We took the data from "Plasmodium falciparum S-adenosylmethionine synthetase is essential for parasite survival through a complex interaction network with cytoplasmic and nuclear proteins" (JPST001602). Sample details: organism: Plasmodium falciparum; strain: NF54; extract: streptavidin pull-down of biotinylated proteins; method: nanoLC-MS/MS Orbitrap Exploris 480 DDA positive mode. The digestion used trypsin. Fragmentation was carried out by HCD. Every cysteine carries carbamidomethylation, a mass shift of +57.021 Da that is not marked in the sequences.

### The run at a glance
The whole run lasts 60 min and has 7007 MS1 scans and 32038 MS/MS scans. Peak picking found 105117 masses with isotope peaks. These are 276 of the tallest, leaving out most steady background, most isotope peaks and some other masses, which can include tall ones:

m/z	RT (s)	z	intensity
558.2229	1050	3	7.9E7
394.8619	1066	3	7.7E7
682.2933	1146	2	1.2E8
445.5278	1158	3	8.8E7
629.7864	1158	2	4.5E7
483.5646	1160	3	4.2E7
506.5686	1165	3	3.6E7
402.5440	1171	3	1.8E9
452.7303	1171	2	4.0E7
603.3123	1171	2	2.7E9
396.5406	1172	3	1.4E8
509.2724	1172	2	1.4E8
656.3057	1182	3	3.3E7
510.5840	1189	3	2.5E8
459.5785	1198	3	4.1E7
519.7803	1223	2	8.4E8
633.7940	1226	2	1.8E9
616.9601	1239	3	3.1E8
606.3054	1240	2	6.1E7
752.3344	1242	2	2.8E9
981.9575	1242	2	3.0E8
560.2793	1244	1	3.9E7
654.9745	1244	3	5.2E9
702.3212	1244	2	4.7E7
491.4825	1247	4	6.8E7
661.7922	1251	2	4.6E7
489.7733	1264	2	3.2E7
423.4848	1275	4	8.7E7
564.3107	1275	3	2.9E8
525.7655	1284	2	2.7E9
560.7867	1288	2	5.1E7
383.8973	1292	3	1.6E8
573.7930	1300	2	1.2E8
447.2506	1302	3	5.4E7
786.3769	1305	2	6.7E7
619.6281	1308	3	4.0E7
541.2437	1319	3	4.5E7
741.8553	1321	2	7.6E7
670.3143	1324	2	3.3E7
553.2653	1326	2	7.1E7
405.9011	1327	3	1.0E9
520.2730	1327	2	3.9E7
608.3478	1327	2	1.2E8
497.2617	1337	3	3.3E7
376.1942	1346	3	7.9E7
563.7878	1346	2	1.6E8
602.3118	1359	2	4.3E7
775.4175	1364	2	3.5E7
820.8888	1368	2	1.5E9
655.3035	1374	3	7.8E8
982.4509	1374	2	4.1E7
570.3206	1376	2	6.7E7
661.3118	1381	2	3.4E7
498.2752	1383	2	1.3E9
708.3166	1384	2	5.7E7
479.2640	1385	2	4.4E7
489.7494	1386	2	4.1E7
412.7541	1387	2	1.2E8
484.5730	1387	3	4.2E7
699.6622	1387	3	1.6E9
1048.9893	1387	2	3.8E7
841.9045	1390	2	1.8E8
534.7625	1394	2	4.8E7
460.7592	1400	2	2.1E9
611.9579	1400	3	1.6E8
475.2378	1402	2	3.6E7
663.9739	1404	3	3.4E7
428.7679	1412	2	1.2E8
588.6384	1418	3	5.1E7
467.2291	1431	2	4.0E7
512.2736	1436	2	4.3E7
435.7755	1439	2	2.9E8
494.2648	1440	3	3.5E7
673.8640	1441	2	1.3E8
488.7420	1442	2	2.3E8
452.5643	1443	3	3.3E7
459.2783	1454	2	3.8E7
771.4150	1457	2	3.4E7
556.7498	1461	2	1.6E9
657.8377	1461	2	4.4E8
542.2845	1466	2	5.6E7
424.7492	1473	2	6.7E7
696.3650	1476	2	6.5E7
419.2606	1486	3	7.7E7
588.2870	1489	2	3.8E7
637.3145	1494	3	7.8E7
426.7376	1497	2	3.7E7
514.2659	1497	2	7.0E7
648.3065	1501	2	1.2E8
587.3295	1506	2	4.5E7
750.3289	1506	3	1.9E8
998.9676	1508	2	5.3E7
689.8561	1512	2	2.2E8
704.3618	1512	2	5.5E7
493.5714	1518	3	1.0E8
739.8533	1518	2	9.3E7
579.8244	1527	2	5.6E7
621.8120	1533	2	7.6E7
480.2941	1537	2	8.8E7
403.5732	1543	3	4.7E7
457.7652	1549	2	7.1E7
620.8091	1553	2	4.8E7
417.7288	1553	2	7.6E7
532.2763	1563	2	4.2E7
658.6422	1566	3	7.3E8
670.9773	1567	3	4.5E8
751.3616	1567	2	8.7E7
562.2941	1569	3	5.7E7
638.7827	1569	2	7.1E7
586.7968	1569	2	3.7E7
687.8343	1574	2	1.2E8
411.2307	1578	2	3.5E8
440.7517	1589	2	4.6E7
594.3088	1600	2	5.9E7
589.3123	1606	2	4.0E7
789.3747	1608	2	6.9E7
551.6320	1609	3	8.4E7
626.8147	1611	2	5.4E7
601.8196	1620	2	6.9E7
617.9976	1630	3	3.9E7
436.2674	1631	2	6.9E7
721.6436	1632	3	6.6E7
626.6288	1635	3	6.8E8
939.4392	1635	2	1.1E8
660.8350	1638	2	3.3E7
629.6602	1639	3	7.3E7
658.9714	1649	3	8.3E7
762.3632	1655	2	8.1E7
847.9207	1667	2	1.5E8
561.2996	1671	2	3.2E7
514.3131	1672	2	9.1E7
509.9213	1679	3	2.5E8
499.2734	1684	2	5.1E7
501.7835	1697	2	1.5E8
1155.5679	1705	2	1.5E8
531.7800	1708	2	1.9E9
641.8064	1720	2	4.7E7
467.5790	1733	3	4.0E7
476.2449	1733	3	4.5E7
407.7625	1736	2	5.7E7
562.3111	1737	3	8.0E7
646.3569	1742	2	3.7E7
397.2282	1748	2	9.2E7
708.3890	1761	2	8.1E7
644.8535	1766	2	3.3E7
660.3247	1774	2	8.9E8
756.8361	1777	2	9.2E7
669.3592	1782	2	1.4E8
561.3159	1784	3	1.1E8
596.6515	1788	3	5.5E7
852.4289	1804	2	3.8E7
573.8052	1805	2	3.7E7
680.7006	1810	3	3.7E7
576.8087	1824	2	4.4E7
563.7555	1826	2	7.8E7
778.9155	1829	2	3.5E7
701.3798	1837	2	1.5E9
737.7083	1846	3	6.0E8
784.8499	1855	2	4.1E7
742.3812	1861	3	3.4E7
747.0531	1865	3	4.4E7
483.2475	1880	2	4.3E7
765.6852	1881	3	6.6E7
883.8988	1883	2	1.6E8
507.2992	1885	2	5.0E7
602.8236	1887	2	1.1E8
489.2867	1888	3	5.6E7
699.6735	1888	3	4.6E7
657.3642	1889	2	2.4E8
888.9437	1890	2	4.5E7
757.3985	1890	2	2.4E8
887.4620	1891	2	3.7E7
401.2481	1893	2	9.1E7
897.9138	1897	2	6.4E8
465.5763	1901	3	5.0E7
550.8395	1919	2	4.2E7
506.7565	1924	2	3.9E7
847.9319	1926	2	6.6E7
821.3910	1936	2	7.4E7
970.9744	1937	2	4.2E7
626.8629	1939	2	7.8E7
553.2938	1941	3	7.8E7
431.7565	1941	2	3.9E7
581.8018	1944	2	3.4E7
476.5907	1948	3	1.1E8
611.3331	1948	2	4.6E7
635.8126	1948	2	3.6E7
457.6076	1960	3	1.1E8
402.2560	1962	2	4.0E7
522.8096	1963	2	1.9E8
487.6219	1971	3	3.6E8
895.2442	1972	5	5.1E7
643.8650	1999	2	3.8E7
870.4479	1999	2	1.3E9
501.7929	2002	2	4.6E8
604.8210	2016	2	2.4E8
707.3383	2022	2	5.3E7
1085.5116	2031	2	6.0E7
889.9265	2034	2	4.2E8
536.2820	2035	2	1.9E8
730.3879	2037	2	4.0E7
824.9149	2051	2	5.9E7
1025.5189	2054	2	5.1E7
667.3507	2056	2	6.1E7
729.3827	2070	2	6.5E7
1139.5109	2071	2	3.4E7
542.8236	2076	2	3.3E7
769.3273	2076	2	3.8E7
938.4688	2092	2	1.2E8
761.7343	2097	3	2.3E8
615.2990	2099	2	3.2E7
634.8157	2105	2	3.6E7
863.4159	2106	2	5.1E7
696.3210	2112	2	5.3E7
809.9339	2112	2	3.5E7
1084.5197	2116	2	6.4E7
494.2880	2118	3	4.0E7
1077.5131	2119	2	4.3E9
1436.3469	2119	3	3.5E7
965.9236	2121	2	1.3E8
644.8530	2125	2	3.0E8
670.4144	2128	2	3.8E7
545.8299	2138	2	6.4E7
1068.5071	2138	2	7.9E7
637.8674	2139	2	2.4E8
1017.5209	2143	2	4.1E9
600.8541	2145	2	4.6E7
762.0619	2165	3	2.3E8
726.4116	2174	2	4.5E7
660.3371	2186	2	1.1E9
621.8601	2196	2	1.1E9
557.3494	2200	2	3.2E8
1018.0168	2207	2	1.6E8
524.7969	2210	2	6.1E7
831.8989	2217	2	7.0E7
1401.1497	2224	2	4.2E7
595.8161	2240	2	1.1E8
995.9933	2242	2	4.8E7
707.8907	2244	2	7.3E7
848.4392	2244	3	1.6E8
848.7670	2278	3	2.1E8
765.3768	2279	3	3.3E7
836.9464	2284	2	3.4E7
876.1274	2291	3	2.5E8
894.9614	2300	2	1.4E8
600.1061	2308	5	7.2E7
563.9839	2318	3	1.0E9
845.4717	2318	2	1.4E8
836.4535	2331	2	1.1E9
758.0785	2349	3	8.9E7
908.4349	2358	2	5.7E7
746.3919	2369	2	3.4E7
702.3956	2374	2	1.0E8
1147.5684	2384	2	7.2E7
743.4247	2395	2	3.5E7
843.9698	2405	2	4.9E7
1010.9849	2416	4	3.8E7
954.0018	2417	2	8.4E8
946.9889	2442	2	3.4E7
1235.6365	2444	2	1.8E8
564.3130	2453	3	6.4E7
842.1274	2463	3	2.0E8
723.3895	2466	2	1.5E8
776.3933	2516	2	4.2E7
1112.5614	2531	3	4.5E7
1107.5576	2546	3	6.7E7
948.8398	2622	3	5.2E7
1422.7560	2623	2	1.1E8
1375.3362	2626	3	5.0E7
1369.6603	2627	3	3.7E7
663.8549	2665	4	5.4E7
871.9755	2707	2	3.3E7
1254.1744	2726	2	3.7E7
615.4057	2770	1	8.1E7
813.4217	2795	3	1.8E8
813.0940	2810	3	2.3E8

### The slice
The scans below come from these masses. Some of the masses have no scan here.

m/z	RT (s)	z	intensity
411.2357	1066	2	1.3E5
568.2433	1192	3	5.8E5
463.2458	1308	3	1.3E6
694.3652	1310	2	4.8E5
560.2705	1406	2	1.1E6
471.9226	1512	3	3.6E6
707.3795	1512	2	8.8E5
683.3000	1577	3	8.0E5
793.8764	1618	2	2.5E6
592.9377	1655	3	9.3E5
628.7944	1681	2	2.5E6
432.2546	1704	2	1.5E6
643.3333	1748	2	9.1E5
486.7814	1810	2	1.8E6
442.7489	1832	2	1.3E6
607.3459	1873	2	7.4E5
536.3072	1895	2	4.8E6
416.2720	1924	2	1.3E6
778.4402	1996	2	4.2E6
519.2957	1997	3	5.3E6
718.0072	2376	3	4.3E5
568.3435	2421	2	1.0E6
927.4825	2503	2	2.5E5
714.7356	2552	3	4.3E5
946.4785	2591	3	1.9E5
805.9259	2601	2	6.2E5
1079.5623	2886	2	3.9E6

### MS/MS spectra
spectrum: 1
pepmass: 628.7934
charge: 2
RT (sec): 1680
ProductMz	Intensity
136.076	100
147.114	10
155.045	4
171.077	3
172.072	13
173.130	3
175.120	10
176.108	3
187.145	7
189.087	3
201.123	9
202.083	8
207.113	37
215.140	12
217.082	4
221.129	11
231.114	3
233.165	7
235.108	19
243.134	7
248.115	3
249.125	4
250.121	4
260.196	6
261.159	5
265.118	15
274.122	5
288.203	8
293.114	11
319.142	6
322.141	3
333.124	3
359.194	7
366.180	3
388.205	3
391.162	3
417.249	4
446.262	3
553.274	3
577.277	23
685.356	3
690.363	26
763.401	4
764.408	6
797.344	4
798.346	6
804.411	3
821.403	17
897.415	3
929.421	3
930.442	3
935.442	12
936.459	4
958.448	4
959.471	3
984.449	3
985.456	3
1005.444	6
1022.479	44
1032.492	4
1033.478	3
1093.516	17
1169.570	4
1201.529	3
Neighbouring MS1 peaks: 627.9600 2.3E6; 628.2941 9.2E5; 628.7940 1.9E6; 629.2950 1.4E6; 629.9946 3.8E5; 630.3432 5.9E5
Possible sequences:
  YASNMLCELR (99%)
Annotation: y1+ at 175.120, y2+ at 288.203, y3+ at 417.249, y4+ at 577.277, y5+ at 690.363, y6+ at 821.403, y7+ at 935.442, y8+ at 1022.479, y9+ at 1093.516, b2+ at 235.108, b3+ at 322.141, y8-NH3+ at 1005.444, a2+ at 207.113, int. SN at 202.083, int. EL-CO at 215.140, int. EL at 243.134, int. LC at 274.122, int. SNM at 333.124, imm. Y at 136.076

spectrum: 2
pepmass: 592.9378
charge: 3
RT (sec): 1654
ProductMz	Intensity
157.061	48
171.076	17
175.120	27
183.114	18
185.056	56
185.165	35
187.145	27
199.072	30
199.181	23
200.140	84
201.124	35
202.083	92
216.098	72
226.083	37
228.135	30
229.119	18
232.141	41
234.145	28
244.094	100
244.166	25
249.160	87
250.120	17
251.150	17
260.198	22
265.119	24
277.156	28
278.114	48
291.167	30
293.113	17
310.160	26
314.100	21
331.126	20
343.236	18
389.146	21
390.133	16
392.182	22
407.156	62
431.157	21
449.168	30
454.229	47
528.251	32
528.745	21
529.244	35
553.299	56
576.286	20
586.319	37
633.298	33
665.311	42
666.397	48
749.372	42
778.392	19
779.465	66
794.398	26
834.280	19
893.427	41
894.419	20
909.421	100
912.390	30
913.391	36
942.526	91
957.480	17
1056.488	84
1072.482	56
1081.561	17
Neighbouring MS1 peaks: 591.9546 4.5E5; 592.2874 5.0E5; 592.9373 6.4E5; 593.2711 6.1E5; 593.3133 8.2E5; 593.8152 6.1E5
Possible sequences:
  SNEYNIYDIHYMSK (99%)
Annotation: y2+ at 234.145, y4+ at 528.251, y5+ at 665.311, y6+ at 778.392, y7+ at 893.427, y8+ at 1056.488, y8++ at 528.745, b2+ at 202.083, b3+ at 331.126, y9-H2O++ at 576.286, y10-H2O++ at 633.298, b2-NH3+ at 185.056, b3-NH3+ at 314.100, int. IYD at 392.182, int. YDIH at 529.244
Likely co-fragmented peptide: NEYLIVYGSK, charge 2, m/z 593.31; its peaks: b2+ at 244.094, y3+ at 291.167, b3+ at 407.156, y4+ at 454.229, y5+ at 553.299, y7+ at 779.465, y8+ at 942.526

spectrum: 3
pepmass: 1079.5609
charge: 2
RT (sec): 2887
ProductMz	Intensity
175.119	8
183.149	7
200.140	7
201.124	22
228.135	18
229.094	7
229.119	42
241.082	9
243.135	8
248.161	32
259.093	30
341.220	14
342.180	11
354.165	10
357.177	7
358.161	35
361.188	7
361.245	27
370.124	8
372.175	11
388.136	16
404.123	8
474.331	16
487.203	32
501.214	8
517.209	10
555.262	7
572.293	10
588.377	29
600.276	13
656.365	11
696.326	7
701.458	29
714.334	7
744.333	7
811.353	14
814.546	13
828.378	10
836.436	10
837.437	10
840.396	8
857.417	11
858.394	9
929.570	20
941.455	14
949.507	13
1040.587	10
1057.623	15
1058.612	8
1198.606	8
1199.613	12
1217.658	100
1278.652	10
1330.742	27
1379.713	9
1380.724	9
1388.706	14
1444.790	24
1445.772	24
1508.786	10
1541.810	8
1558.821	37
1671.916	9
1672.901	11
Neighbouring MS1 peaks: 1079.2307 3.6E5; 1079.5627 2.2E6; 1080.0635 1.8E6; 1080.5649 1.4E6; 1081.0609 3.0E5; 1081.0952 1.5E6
Possible sequences:
  VEEELNNICQDILNLLTK (99%)
Annotation: y2+ at 248.161, y3+ at 361.245, y4+ at 474.331, y5+ at 588.377, y6+ at 701.458, y7+ at 814.546, y8+ at 929.570, y9+ at 1057.623, y10+ at 1217.658, y11+ at 1330.742, y12+ at 1444.790, y13+ at 1558.821, y14+ at 1671.916, b2+ at 229.119, b3+ at 358.161, b4+ at 487.203, b6+ at 714.334, b7+ at 828.378, b8+ at 941.455, y13-NH3+ at 1541.810, b6-H2O+ at 696.326, b7-NH3+ at 811.353, a2+ at 201.124, int. LN-CO at 200.140, int. LN at 228.135, int. NN at 229.094, int. EE-H2O at 241.082, int. EL at 243.135, int. EE at 259.093, int. ILN at 341.220, int. LNN at 342.180, int. EEL-H2O at 354.165, int. ELN at 357.177, int. EEE-H2O at 370.124, int. EEL at 372.175, int. EEE at 388.136, int. CQD at 404.123, int. ICQD at 517.209

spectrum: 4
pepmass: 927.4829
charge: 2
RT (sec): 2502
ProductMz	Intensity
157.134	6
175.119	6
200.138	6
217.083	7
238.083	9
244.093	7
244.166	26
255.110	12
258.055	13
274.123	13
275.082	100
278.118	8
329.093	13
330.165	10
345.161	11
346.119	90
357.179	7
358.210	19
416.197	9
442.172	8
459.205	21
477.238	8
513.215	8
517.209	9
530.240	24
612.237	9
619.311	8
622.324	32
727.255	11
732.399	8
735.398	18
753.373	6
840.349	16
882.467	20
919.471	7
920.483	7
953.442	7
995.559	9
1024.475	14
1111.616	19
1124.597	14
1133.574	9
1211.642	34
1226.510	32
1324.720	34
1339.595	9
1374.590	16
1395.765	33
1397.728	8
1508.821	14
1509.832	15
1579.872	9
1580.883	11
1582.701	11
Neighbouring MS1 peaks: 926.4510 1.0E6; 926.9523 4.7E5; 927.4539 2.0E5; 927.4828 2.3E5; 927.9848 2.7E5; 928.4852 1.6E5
Possible sequences:
  NCALALSEIFIYTNPK (99%)
Annotation: y2+ at 244.166, y3+ at 358.210, y5+ at 622.324, y6+ at 735.398, y7+ at 882.467, y8+ at 995.559, y9+ at 1124.597, y10+ at 1211.642, y11+ at 1324.720, y12+ at 1395.765, y13+ at 1508.821, y14+ at 1579.872, b2+ at 275.082, b3+ at 346.119, b4+ at 459.205, b5+ at 530.240, b2-NH3+ at 258.055, b3-NH3+ at 329.093, b4-NH3+ at 442.172, b5-NH3+ at 513.215, int. SE at 217.083, int. LSE at 330.165, int. CAL at 345.161, int. CALA at 416.197, int. SEIF at 477.238, y13+ isotope at 1509.832, y14+ isotope at 1580.883

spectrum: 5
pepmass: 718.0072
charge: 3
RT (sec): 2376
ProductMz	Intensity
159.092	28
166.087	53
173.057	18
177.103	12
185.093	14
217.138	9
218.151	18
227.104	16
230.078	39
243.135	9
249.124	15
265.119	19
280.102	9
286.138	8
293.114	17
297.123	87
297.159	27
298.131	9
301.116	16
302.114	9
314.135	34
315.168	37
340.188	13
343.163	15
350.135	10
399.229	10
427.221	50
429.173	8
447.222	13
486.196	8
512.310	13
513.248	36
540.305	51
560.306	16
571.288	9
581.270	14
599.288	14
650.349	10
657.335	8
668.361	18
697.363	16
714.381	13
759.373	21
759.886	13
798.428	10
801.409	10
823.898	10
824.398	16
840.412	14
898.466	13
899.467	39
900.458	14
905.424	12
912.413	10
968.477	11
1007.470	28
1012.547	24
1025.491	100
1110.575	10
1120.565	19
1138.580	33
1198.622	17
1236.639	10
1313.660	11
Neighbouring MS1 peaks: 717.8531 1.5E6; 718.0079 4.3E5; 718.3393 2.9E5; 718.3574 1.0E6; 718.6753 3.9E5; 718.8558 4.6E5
Possible sequences:
  GDGLYEGFDWLTTHLNN[Deamidated]AK (50%)
  GDGLYEGFDWLTTHLN[Deamidated]NAK (45%)
Annotation, assuming the first: y2+ at 218.151, y4+ at 447.222, y5+ at 560.306, y6+ at 697.363, y8+ at 899.467, y9+ at 1012.547, y10+ at 1198.622, y11+ at 1313.660, y11++ at 657.335, y13++ at 759.373, y14++ at 823.898, y15++ at 905.424, b2+ at 173.057, b3+ at 230.078, b4+ at 343.163, y3-H2O+ at 315.168, int. DGL at 286.138, int. NN[Deamidated]A at 301.116, int. YEG at 350.135, imm. W at 159.092, y14++ isotope at 824.398

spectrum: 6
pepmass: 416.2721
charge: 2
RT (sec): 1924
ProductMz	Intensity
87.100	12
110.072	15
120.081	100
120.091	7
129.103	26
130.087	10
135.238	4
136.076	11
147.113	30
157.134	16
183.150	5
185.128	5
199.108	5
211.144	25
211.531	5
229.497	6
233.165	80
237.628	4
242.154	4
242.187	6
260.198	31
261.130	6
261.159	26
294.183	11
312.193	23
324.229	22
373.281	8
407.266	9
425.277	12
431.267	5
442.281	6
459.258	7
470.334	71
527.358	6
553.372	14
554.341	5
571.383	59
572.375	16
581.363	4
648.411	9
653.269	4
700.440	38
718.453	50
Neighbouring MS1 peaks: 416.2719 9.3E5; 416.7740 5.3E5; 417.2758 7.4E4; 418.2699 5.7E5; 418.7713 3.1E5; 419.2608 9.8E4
Possible sequences:
  IFTPLLK (98%)
Annotation: y1+ at 147.113, y2+ at 260.198, y3+ at 373.281, y4+ at 470.334, y5+ at 571.383, y6+ at 718.453, b2+ at 261.159, b4+ at 459.258, y1-H2O+ at 129.103, y1-NH3+ at 130.087, y2-H2O+ at 242.187, y5-H2O+ at 553.372, y6-H2O+ at 700.440, b5-H2O+ at 554.341, a2+ at 233.165, a4+ at 431.267, p-H2O++ at 407.266, int. PL-CO at 183.150, int. TP at 199.108, int. PL at 211.144, int. TPL-H2O at 294.183, int. TPL at 312.193, int. PLL at 324.229, int. TPLL at 425.277, imm. F at 120.081

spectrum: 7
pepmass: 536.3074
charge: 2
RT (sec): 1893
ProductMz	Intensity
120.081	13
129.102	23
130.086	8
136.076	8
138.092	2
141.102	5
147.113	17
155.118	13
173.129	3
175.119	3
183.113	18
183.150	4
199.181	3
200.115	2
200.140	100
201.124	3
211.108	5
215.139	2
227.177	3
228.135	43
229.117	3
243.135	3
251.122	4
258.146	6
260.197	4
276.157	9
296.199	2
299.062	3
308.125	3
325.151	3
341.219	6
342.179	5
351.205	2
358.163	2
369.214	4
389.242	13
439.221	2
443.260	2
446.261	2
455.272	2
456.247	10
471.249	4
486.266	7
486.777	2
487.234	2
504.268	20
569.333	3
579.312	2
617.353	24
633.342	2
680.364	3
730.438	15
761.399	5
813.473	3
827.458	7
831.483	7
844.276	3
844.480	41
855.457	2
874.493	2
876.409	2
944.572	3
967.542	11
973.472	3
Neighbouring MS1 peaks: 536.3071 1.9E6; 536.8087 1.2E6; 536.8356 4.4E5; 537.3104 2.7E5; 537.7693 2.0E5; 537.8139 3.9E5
Possible sequences:
  NLNIIDLEK (99%)
Annotation: y1+ at 147.113, y2+ at 276.157, y3+ at 389.242, y4+ at 504.268, y5+ at 617.353, y6+ at 730.438, y7+ at 844.480, b2+ at 228.135, b3+ at 342.179, y1-H2O+ at 129.102, y1-NH3+ at 130.086, y2-H2O+ at 258.146, y7-NH3+ at 827.458, b2-NH3+ at 211.108, b3-NH3+ at 325.151, a2+ at 200.140, int. II-CO at 199.181, int. ID-CO at 201.124, int. LE-CO at 215.139, int. II at 227.177, int. ID at 229.117, int. LE at 243.135, int. LNI at 341.219, int. DLE at 358.163, int. NIID at 456.247, int. IDLE at 471.249

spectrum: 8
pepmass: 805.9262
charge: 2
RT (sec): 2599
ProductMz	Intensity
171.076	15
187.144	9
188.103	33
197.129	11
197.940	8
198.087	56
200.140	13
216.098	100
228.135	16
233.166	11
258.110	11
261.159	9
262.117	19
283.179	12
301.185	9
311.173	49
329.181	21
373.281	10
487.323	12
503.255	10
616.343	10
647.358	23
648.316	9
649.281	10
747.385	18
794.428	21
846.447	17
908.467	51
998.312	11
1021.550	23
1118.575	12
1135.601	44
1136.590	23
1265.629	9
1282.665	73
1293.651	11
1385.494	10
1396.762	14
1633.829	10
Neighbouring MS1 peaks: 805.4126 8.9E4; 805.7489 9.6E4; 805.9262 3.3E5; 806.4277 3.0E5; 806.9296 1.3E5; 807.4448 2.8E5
Possible sequences:
  NTIFNLNFCNLIK (99%)
Annotation: y3+ at 373.281, y4+ at 487.323, y5+ at 647.358, y6+ at 794.428, y7+ at 908.467, y8+ at 1021.550, y9+ at 1135.601, y10+ at 1282.665, b2+ at 216.098, b3+ at 329.181, y9-NH3+ at 1118.575, y10-NH3+ at 1265.629, b2-H2O+ at 198.087, b3-H2O+ at 311.173, a2+ at 188.103, a3+ at 301.185, int. NL-CO at 200.140, int. NL at 228.135, int. IF-CO at 233.166, int. IF at 261.159, int. FN at 262.117

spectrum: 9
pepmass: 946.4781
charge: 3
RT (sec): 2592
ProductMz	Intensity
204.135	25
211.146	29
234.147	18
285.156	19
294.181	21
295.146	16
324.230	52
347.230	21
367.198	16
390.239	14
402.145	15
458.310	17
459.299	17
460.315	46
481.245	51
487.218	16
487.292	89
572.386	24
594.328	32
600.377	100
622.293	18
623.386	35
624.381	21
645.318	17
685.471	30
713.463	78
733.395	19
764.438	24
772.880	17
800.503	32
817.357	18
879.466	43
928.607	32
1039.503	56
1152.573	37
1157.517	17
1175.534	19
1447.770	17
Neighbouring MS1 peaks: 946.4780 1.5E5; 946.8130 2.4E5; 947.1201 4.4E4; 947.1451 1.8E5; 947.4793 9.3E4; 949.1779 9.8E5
Possible sequences:
  ETKPAFGAEEDIIGNLLCN[Deamidated]GIINYGK (90%)
Annotation: y2+ at 204.135, y3+ at 367.198, y4+ at 481.245, y5+ at 594.328, y7+ at 764.438, y8+ at 879.466, y9+ at 1039.503, y10+ at 1152.573, b11+ at 1175.534, b11-H2O+ at 1157.517, int. IGN at 285.156

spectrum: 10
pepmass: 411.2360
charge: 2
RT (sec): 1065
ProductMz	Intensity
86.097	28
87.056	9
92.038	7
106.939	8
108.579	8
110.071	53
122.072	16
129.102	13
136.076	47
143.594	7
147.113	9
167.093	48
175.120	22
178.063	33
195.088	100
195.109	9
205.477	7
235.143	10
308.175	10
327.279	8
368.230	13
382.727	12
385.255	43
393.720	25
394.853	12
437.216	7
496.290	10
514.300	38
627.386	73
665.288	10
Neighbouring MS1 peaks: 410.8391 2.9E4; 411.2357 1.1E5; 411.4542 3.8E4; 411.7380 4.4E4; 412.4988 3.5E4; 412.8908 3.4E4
Possible sequences:
  GHLEPLR (99%)
Annotation: y1+ at 175.120, y3+ at 385.255, y4+ at 514.300, y5+ at 627.386, y6++ at 382.727, b2+ at 195.088, b3+ at 308.175, b4+ at 437.216, y3-NH3+ at 368.230, y4-H2O+ at 496.290, a2+ at 167.093, imm. L/I at 86.097, imm. H at 110.071

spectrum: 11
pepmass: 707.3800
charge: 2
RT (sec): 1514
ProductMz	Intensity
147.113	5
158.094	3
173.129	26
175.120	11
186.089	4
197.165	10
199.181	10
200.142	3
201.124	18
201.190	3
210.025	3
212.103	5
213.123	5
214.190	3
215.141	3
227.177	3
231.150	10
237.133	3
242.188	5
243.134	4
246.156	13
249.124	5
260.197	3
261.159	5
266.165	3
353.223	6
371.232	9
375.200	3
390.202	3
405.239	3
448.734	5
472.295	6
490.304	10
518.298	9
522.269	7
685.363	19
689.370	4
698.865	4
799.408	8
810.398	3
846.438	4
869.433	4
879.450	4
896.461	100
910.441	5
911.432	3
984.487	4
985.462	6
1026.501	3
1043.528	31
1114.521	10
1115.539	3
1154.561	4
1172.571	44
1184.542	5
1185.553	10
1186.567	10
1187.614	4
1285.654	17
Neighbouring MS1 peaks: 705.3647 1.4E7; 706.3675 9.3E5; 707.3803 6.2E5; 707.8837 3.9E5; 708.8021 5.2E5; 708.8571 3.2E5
Possible sequences:
  KIEFPNPNVEAR (99%)
Annotation: y1+ at 175.120, y2+ at 246.156, y3+ at 375.200, y6+ at 685.363, y7+ at 799.408, y8+ at 896.461, y8++ at 448.734, y9+ at 1043.528, y9++ at 522.269, y10+ at 1172.571, y11+ at 1285.654, b2+ at 242.188, b3+ at 371.232, b4+ at 518.298, y1-NH3+ at 158.094, y9-NH3+ at 1026.501, y10-H2O+ at 1154.561, b3-H2O+ at 353.223, a2+ at 214.190, a4+ at 490.304, p-NH3++ at 698.865, int. PN at 212.103, int. IE-CO at 215.141, int. IE at 243.134, int. IEF at 390.202

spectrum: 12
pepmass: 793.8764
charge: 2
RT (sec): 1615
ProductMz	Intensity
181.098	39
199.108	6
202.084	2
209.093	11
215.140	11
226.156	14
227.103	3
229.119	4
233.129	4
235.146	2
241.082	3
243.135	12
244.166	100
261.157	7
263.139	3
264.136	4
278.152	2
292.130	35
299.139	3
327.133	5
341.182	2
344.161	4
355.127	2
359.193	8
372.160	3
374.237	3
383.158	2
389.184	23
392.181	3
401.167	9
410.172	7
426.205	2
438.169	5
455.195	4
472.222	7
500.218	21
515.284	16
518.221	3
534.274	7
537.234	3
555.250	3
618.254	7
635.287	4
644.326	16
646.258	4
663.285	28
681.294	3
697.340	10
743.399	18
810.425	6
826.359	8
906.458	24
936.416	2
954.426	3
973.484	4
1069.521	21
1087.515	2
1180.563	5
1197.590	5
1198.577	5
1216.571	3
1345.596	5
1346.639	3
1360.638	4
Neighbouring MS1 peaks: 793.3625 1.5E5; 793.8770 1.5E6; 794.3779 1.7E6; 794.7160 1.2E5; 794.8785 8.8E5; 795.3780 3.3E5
Possible sequences:
  EPYQYYVEGVDPK (99%)
Annotation: y2+ at 244.166, y3+ at 359.193, y5+ at 515.284, y6+ at 644.326, y7+ at 743.399, y8+ at 906.458, y9+ at 1069.521, y10+ at 1197.590, y11+ at 1360.638, b2+ at 227.103, b4+ at 518.221, b5+ at 681.294, y2-H2O+ at 226.156, y3-H2O+ at 341.182, y10-NH3+ at 1180.563, b2-H2O+ at 209.093, b3-H2O+ at 372.160, b4-H2O+ at 500.218, b5-H2O+ at 663.285, a2+ at 199.108, int. VE at 229.119, int. YV-CO at 235.146, int. YV at 263.139, int. YQ-CO at 264.136, int. YQ at 292.130, int. YY-CO at 299.139, int. YY at 327.133, int. PYQ at 389.184, int. YVE at 392.181, int. EGVD at 401.167, int. YYV at 426.205, int. YQY at 455.195, int. YQYY at 618.254

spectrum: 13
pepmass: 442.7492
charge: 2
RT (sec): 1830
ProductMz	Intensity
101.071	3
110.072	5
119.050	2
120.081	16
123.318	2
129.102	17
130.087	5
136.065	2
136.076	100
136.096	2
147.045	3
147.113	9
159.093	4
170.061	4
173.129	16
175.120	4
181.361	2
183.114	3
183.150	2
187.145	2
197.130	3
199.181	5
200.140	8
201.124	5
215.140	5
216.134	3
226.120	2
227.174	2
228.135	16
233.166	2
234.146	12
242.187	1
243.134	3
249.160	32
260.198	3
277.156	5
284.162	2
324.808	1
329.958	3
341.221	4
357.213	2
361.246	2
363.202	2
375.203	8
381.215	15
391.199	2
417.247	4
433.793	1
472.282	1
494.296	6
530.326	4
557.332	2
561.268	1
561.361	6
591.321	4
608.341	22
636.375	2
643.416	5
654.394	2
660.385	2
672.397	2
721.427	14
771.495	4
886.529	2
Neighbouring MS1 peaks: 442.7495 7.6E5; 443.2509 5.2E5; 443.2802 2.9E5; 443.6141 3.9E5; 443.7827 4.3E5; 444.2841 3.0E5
Possible sequences:
  YLNLFSK (50%)
  YLNIFSK (50%)
Annotation, assuming the first: y1+ at 147.113, y2+ at 234.146, y3+ at 381.215, y4+ at 494.296, y5+ at 608.341, y6+ at 721.427, b2+ at 277.156, b3+ at 391.199, y1-H2O+ at 129.102, y1-NH3+ at 130.087, y2-H2O+ at 216.134, y5-NH3+ at 591.321, a2+ at 249.160, a3+ at 363.202, int. LN-CO at 200.140, int. LN at 228.135, int. LNL at 341.221, int. NLF at 375.203, imm. F at 120.081, imm. Y at 136.076

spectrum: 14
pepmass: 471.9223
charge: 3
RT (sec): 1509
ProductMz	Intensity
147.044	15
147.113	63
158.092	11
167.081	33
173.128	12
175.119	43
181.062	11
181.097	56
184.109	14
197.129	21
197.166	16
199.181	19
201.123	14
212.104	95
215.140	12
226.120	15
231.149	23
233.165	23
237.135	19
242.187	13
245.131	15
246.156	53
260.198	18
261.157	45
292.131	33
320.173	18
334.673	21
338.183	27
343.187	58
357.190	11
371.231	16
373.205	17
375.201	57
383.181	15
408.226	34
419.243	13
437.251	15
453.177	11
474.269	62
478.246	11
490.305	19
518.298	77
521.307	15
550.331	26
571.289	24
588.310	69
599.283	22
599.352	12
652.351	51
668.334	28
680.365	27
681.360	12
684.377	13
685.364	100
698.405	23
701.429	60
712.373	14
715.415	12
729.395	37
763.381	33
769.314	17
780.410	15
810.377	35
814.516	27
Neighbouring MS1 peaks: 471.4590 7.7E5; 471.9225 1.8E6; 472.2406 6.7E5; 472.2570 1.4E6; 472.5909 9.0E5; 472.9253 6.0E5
Same neutral mass as scan 11, at another charge and at about the same time. Shared peaks include that scan's b2+, b3+, b4+, y1+, y2+, y3+ and y6+.
Possible sequences:
  KIEFPNPNVEAR (99%)
Annotation: y1+ at 175.119, y2+ at 246.156, y3+ at 375.201, y4+ at 474.269, y5+ at 588.310, y6+ at 685.364, y6++ at 343.187, b2+ at 242.187, b3+ at 371.231, b4+ at 518.298, b6+ at 729.395, y1-NH3+ at 158.092, y3-H2O+ at 357.190, y5-NH3+ at 571.289, y6-NH3+ at 668.334, y6-NH3++ at 334.673, b6-NH3+ at 712.373, a4+ at 490.305
Likely co-fragmented peptide: YQMIFNK, charge 2, m/z 472.24; its peaks: y1+ at 147.113, y2+ at 261.157, b2+ at 292.131, y3+ at 408.226, y4+ at 521.307, y5+ at 652.351, y6+ at 780.410

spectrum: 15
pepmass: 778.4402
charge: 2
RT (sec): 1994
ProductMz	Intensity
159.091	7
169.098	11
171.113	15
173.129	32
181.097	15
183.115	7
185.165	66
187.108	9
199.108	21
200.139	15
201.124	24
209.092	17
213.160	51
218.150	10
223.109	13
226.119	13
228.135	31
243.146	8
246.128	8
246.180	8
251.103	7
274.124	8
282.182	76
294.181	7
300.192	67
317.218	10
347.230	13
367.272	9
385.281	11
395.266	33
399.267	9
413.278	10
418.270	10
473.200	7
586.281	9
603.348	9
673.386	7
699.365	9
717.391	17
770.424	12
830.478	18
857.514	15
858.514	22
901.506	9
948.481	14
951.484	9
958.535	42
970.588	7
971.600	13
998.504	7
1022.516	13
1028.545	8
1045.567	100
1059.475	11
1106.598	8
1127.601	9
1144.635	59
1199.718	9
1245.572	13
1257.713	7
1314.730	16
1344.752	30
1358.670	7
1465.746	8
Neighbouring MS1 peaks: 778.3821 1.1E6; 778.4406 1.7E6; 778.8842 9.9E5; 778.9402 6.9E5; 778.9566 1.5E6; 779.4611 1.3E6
Possible sequences:
  NKDDLIAIENIVAK (99%)
Annotation: y2+ at 218.150, y3+ at 317.218, y6+ at 673.386, y8+ at 857.514, y9+ at 970.588, b2+ at 243.146, b4+ at 473.200, b5+ at 586.281, b6+ at 699.365, y2-H2O+ at 200.139, y2-NH3+ at 201.124, y3-NH3+ at 300.192, y4-NH3+ at 413.278, b2-NH3+ at 226.119

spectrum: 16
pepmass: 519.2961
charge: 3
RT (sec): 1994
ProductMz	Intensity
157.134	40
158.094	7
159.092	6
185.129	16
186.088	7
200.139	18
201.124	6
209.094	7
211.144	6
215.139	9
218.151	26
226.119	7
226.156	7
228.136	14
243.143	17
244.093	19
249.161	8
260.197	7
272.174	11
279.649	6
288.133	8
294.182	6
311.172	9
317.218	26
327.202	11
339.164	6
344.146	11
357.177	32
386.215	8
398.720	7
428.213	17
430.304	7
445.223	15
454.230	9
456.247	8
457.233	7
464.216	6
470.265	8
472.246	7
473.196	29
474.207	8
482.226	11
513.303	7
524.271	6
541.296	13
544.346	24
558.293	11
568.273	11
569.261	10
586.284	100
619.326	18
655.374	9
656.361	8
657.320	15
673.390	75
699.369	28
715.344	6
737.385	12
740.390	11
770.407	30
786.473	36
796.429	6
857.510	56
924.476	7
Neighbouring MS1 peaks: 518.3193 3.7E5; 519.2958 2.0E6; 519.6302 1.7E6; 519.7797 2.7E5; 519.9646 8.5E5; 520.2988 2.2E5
Same neutral mass as scan 15, in a different charge state and at about the same time. Shared peaks include scan 15's b2+, b4+, b5+, b6+, y2+, y3+, y6+ and y8+.
Possible sequences:
  NKDDLIAIENIVAK (99%)
Annotation: y2+ at 218.151, y3+ at 317.218, y4+ at 430.304, y5+ at 544.346, y6+ at 673.390, y7+ at 786.473, y8+ at 857.510, b2+ at 243.143, b4+ at 473.196, b5+ at 586.284, b6+ at 699.369, b7+ at 770.407, y2-H2O+ at 200.139, y2-NH3+ at 201.124, y6-H2O+ at 655.374, y6-NH3+ at 656.361, b2-NH3+ at 226.119, b5-H2O+ at 568.273, b5-NH3+ at 569.261, a5+ at 558.293, int. IA-CO at 157.134, int. IA at 185.129, int. NI at 228.136, int. EN at 244.093, int. NIV at 327.202, int. IEN-H2O at 339.164, int. DDL at 344.146, int. IEN at 357.177, int. AIEN at 428.213, int. ENIV at 456.247, int. DDLI at 457.233, int. IENI at 470.265

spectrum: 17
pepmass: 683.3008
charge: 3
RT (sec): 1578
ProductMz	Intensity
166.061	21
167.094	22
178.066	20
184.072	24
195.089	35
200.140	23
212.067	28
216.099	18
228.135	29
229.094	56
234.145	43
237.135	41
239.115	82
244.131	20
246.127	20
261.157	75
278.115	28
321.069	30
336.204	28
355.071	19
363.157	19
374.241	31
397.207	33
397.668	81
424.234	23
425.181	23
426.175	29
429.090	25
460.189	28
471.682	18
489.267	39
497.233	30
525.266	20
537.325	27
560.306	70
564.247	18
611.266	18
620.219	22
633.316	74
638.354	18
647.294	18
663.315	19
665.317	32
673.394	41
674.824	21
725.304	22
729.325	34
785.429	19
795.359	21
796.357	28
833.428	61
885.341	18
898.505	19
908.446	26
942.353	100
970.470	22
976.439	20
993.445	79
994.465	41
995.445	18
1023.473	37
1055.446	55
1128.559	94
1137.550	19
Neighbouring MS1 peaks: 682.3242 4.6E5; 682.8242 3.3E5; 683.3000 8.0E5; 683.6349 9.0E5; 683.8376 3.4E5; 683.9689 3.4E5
Possible sequences:
  VHVCDNCGLCCIADINK (99%)
Annotation: y2+ at 261.157, y3+ at 374.241, y4+ at 489.267, y5+ at 560.306, y6+ at 673.394, y7+ at 833.428, y8+ at 993.445, y8++ at 497.233, b2+ at 237.135, b3+ at 336.204, b5+ at 611.266, b6+ at 725.304, b6++ at 363.157, b7+ at 885.341, b8+ at 942.353, b8++ at 471.682, b9+ at 1055.446, y2-NH3+ at 244.131, y8-NH3+ at 976.439, int. CIAD at 460.189

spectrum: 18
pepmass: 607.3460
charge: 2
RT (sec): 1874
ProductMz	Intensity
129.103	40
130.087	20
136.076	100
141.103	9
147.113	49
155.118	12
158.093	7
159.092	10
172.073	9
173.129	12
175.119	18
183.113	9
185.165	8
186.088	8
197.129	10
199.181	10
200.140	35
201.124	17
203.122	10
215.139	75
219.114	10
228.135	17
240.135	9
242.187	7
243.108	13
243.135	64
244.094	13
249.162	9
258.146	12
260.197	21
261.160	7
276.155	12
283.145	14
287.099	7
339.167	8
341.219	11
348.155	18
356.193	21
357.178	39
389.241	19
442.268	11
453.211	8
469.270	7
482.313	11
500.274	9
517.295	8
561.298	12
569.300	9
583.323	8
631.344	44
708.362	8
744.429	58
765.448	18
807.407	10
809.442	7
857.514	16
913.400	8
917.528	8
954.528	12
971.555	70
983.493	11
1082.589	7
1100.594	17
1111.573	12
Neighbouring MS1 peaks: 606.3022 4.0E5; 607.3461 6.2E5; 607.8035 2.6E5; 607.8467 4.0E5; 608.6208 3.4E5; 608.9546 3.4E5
Possible sequences:
  LENLLNQIEK (99%)
Annotation: y1+ at 147.113, y2+ at 276.155, y3+ at 389.241, y4+ at 517.295, y5+ at 631.344, y6+ at 744.429, y7+ at 857.514, y8+ at 971.555, y9+ at 1100.594, b2+ at 243.135, b3+ at 357.178, y1-H2O+ at 129.103, y1-NH3+ at 130.087, y2-H2O+ at 258.146, y4-NH3+ at 500.274, y8-NH3+ at 954.528, y9-H2O+ at 1082.589, b3-H2O+ at 339.167, a2+ at 215.139, int. NL-CO at 200.140, int. NL at 228.135, int. NQ at 243.108, int. EN at 244.094, int. NLL at 341.219, int. LNQ at 356.193

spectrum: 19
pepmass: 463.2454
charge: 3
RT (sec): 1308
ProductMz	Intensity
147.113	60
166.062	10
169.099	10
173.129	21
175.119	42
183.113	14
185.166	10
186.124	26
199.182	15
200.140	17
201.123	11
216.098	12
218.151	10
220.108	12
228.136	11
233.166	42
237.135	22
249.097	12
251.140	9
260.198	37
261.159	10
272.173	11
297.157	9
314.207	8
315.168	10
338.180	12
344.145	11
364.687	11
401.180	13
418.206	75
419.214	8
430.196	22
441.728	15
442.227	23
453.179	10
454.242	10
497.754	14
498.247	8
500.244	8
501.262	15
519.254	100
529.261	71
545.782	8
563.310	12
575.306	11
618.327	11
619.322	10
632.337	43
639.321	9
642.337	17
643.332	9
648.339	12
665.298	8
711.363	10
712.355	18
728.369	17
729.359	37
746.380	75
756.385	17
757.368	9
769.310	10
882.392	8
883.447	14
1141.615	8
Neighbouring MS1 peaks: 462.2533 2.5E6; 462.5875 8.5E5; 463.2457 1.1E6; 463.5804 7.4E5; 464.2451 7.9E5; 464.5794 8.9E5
Possible sequences:
  GKEDVINLTNER (99%)
Annotation: y1+ at 175.119, y3+ at 418.206, y4+ at 519.254, y5+ at 632.337, y6+ at 746.380, b2+ at 186.124, b3+ at 315.168, b4+ at 430.196, b5+ at 529.261, b7+ at 756.385, y3-NH3+ at 401.180, y6-H2O+ at 728.369, y6-NH3+ at 729.359, y6-H2O++ at 364.687, b2-NH3+ at 169.099, b3-H2O+ at 297.157, int. IN-CO at 200.140, int. TN at 216.098, int. IN at 228.136, int. EDV at 344.145, int. DVIN at 442.227

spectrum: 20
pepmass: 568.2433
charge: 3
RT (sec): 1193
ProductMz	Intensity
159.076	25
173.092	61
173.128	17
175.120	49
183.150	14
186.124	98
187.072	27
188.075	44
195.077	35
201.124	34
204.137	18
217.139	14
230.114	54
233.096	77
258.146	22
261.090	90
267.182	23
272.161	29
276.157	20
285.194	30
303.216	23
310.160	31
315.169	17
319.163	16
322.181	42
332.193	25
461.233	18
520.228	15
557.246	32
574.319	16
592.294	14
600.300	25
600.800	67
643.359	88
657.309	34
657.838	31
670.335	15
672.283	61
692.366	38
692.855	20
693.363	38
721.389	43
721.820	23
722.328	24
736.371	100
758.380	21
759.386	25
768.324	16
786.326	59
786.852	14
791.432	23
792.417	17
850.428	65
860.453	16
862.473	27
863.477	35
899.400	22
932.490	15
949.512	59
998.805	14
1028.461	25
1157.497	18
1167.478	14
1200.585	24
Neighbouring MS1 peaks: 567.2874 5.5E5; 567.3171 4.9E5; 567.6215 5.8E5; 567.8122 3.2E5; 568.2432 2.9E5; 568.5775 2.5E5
Possible sequences:
  MEVGEEEIEHDEEK (99%)
Annotation: y2+ at 276.157, y4+ at 520.228, y6+ at 786.326, y7+ at 899.400, y8+ at 1028.461, y9+ at 1157.497, y11++ at 672.283, y12++ at 721.820, b2+ at 261.090, y2-H2O+ at 258.146, y6-H2O+ at 768.324, a2+ at 233.096, y12++ isotope at 722.328

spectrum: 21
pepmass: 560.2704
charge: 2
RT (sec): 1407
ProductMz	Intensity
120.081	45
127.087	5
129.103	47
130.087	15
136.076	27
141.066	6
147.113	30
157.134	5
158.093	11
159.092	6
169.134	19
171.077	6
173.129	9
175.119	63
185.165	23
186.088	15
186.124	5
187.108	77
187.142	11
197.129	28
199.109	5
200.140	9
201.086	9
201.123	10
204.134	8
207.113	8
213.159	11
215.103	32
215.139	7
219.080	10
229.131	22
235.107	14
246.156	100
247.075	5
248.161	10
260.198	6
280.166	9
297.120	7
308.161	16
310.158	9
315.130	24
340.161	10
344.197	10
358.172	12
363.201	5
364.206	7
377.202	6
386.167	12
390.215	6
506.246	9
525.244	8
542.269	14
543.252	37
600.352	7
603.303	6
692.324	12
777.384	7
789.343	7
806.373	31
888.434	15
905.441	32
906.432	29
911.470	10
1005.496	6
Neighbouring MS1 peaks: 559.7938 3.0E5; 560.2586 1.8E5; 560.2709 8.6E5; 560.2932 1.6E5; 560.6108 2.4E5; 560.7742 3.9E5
Possible sequences:
  DVVNWEETK (99%)
Annotation: y1+ at 147.113, y2+ at 248.161, y3+ at 377.202, y4+ at 506.246, y5+ at 692.324, y6+ at 806.373, y7+ at 905.441, b2+ at 215.103, y1-H2O+ at 129.103, y1-NH3+ at 130.087, y6-NH3+ at 789.343, a2+ at 187.108, imm. W at 159.092

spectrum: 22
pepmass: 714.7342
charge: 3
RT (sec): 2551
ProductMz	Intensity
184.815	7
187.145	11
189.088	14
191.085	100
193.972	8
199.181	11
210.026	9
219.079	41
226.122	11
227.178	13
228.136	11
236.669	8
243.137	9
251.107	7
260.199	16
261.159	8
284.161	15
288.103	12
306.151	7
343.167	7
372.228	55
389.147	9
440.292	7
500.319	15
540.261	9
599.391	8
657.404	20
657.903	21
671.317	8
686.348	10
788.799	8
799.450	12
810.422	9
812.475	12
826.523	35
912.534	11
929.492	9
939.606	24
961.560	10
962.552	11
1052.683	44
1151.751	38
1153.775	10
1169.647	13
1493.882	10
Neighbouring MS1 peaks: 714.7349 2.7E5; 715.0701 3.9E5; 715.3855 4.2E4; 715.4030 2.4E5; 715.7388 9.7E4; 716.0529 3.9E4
Possible sequences:
  SMSTLEDNIVLLLNVKPQK (99%)
Annotation: y3+ at 372.228, y4+ at 500.319, y5+ at 599.391, y7+ at 826.523, y8+ at 939.606, y9+ at 1052.683, y10+ at 1151.751, y13+ at 1493.882, y17++ at 962.552, b2+ at 219.079, b3-H2O+ at 288.103, b4-H2O+ at 389.147, a2+ at 191.085, int. ST at 189.088, int. LL-CO at 199.181, int. LL at 227.178, int. NI at 228.136

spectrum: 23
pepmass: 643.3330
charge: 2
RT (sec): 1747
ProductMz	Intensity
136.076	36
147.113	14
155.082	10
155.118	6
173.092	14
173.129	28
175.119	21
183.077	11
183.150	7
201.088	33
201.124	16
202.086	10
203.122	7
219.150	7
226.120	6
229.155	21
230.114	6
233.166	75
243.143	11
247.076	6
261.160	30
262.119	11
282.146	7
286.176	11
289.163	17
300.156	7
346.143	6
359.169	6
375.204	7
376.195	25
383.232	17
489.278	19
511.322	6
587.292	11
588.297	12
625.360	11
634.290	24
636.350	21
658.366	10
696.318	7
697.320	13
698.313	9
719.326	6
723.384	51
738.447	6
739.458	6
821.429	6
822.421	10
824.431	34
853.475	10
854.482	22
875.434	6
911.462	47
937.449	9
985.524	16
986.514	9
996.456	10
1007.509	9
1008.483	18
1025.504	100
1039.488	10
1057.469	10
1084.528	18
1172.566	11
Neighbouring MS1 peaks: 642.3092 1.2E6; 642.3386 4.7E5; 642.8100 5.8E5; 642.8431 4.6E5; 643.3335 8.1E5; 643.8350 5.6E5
Possible sequences:
  LFNSTSFISNR (99%)
Annotation: y1+ at 175.119, y2+ at 289.163, y3+ at 376.195, y4+ at 489.278, y5+ at 636.350, y6+ at 723.384, y7+ at 824.431, y8+ at 911.462, y9+ at 1025.504, y10+ at 1172.566, b2+ at 261.160, b3+ at 375.204, y3-NH3+ at 359.169, y9-NH3+ at 1008.483, a2+ at 233.166, int. IS-CO at 173.129, int. IS at 201.124, int. FN at 262.119

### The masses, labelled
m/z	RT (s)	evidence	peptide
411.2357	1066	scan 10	GHLEPLR
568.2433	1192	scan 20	MEVGEEEIEHDEEK
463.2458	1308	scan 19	GKEDVINLTNER
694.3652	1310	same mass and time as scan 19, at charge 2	GKEDVINLTNER
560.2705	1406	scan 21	DVVNWEETK
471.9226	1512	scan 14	KIEFPNPNVEAR
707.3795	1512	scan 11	KIEFPNPNVEAR
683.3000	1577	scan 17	VHVCDNCGLCCIADINK
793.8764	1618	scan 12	EPYQYYVEGVDPK
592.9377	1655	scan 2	SNEYNIYDIHYMSK
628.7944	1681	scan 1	YASNMLCELR
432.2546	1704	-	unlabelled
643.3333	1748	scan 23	LFNSTSFISNR
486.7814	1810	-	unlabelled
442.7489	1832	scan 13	YLNLFSK (I or L uncertain)
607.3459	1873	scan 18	LENLLNQIEK
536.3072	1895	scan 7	NLNIIDLEK
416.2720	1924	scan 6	IFTPLLK
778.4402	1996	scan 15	NKDDLIAIENIVAK
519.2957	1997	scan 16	NKDDLIAIENIVAK
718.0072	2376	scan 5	GDGLYEGFDWLTTHLNN[Deamidated]AK (site uncertain)
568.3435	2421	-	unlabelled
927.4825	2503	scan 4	NCALALSEIFIYTNPK
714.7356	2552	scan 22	SMSTLEDNIVLLLNVKPQK
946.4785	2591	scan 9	ETKPAFGAEEDIIGNLLCN[Deamidated]GIINYGK
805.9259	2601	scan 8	NTIFNLNFCNLIK
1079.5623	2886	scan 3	VEEELNNICQDILNLLTK